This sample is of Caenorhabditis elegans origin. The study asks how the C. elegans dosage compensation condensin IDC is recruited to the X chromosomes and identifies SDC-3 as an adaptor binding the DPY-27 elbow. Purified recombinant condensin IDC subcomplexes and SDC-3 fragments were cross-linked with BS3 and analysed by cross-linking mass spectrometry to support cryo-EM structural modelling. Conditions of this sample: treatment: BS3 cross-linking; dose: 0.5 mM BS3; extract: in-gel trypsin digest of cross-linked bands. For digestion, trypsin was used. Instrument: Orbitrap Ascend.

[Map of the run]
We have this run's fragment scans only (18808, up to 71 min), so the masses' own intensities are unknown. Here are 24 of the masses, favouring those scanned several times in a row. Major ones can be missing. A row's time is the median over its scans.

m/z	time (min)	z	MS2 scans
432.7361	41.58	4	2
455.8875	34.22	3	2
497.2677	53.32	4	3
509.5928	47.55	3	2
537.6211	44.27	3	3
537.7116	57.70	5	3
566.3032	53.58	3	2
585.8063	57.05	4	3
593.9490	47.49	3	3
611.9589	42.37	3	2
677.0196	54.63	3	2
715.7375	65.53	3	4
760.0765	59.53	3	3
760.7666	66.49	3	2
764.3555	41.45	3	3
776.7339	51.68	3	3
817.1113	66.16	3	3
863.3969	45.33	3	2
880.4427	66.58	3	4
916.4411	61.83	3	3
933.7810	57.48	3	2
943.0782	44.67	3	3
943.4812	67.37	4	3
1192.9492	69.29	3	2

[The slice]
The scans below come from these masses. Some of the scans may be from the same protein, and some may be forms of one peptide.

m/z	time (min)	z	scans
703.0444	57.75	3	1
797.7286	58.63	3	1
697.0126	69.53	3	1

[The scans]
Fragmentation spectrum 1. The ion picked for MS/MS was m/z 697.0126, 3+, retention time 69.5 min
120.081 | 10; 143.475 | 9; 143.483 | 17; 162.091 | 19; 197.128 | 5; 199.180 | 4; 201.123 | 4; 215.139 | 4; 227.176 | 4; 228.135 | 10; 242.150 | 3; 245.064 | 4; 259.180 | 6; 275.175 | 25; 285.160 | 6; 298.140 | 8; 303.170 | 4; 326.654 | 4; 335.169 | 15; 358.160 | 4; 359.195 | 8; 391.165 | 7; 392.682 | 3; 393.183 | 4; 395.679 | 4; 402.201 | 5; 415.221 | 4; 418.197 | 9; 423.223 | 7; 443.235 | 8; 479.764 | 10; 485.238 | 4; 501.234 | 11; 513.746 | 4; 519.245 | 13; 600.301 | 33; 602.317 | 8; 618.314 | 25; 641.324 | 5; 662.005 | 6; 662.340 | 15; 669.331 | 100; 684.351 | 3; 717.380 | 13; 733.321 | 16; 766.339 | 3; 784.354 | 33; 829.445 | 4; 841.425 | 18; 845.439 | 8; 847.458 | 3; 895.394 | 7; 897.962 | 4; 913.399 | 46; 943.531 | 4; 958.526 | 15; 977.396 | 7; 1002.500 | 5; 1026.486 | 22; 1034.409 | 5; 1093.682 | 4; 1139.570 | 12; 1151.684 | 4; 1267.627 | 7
Interpretation: not identified

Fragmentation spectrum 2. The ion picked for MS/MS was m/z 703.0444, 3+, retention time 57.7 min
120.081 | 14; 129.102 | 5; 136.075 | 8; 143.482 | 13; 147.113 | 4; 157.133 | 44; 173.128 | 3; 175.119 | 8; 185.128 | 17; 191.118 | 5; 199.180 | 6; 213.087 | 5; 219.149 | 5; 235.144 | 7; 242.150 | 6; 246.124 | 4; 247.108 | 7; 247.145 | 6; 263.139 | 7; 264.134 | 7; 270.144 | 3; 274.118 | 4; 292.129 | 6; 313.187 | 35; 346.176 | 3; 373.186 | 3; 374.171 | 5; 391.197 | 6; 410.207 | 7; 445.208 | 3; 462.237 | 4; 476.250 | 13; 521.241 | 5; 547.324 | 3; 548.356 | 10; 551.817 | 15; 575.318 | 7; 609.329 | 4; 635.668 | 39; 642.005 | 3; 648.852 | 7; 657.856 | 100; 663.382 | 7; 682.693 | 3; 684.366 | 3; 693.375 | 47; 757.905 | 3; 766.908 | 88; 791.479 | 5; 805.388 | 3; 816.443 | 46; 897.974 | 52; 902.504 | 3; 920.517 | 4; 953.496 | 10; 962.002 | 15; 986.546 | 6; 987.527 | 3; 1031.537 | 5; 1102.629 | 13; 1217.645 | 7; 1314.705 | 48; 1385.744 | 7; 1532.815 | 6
Interpretation: AIQYVFAPDVMEKDVLLR (more likely than not, 75%)
Fragment ions:
mz,ion
120.081,immonium F
136.075,immonium Y
157.133,a2
175.119,y1
185.128,b2
213.087,internal PD
219.149,internal VF-CO
235.144,internal YV-CO
242.150,internal IQ
247.145,internal VF
263.139,internal YV
264.134,internal QY-CO
292.129,internal QY
313.187,b3
391.197,internal QYV
410.207,internal YVF
476.250,b4
547.324,a5
551.817,y9++
575.318,b5
609.329,y10++
648.852,y11-H2O++
657.856,y11++
684.366,y12-H2O++
693.375,y12++
757.905,y13-H2O++
766.908,y13++
816.443,y14++
897.974,y15++
953.496,y16-NH3++
962.002,y16++
1102.629,y9
1217.645,y10
1314.705,y11
1385.744,y12
1532.815,y13

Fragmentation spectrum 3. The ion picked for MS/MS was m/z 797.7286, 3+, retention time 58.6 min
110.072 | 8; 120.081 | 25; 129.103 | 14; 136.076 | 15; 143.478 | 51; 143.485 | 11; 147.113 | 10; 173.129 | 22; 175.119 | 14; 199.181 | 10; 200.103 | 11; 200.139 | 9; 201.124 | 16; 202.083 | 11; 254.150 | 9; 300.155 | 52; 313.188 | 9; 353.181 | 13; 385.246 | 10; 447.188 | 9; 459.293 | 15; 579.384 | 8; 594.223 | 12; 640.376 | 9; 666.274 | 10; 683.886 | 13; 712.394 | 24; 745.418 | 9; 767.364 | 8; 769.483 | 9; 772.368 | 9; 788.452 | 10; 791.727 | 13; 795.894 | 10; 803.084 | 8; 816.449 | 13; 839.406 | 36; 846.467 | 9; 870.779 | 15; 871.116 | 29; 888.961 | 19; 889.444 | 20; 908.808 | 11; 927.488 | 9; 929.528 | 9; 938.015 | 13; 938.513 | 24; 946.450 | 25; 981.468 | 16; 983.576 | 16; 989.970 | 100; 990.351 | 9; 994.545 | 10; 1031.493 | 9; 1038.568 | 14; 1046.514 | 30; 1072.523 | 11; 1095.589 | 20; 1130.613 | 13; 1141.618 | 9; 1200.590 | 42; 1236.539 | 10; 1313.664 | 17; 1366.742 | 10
Interpretation: unassigned

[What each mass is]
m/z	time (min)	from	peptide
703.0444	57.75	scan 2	AIQYVFAPDVMEKDVLLR (uncertain)
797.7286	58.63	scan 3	unassigned
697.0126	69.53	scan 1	unassigned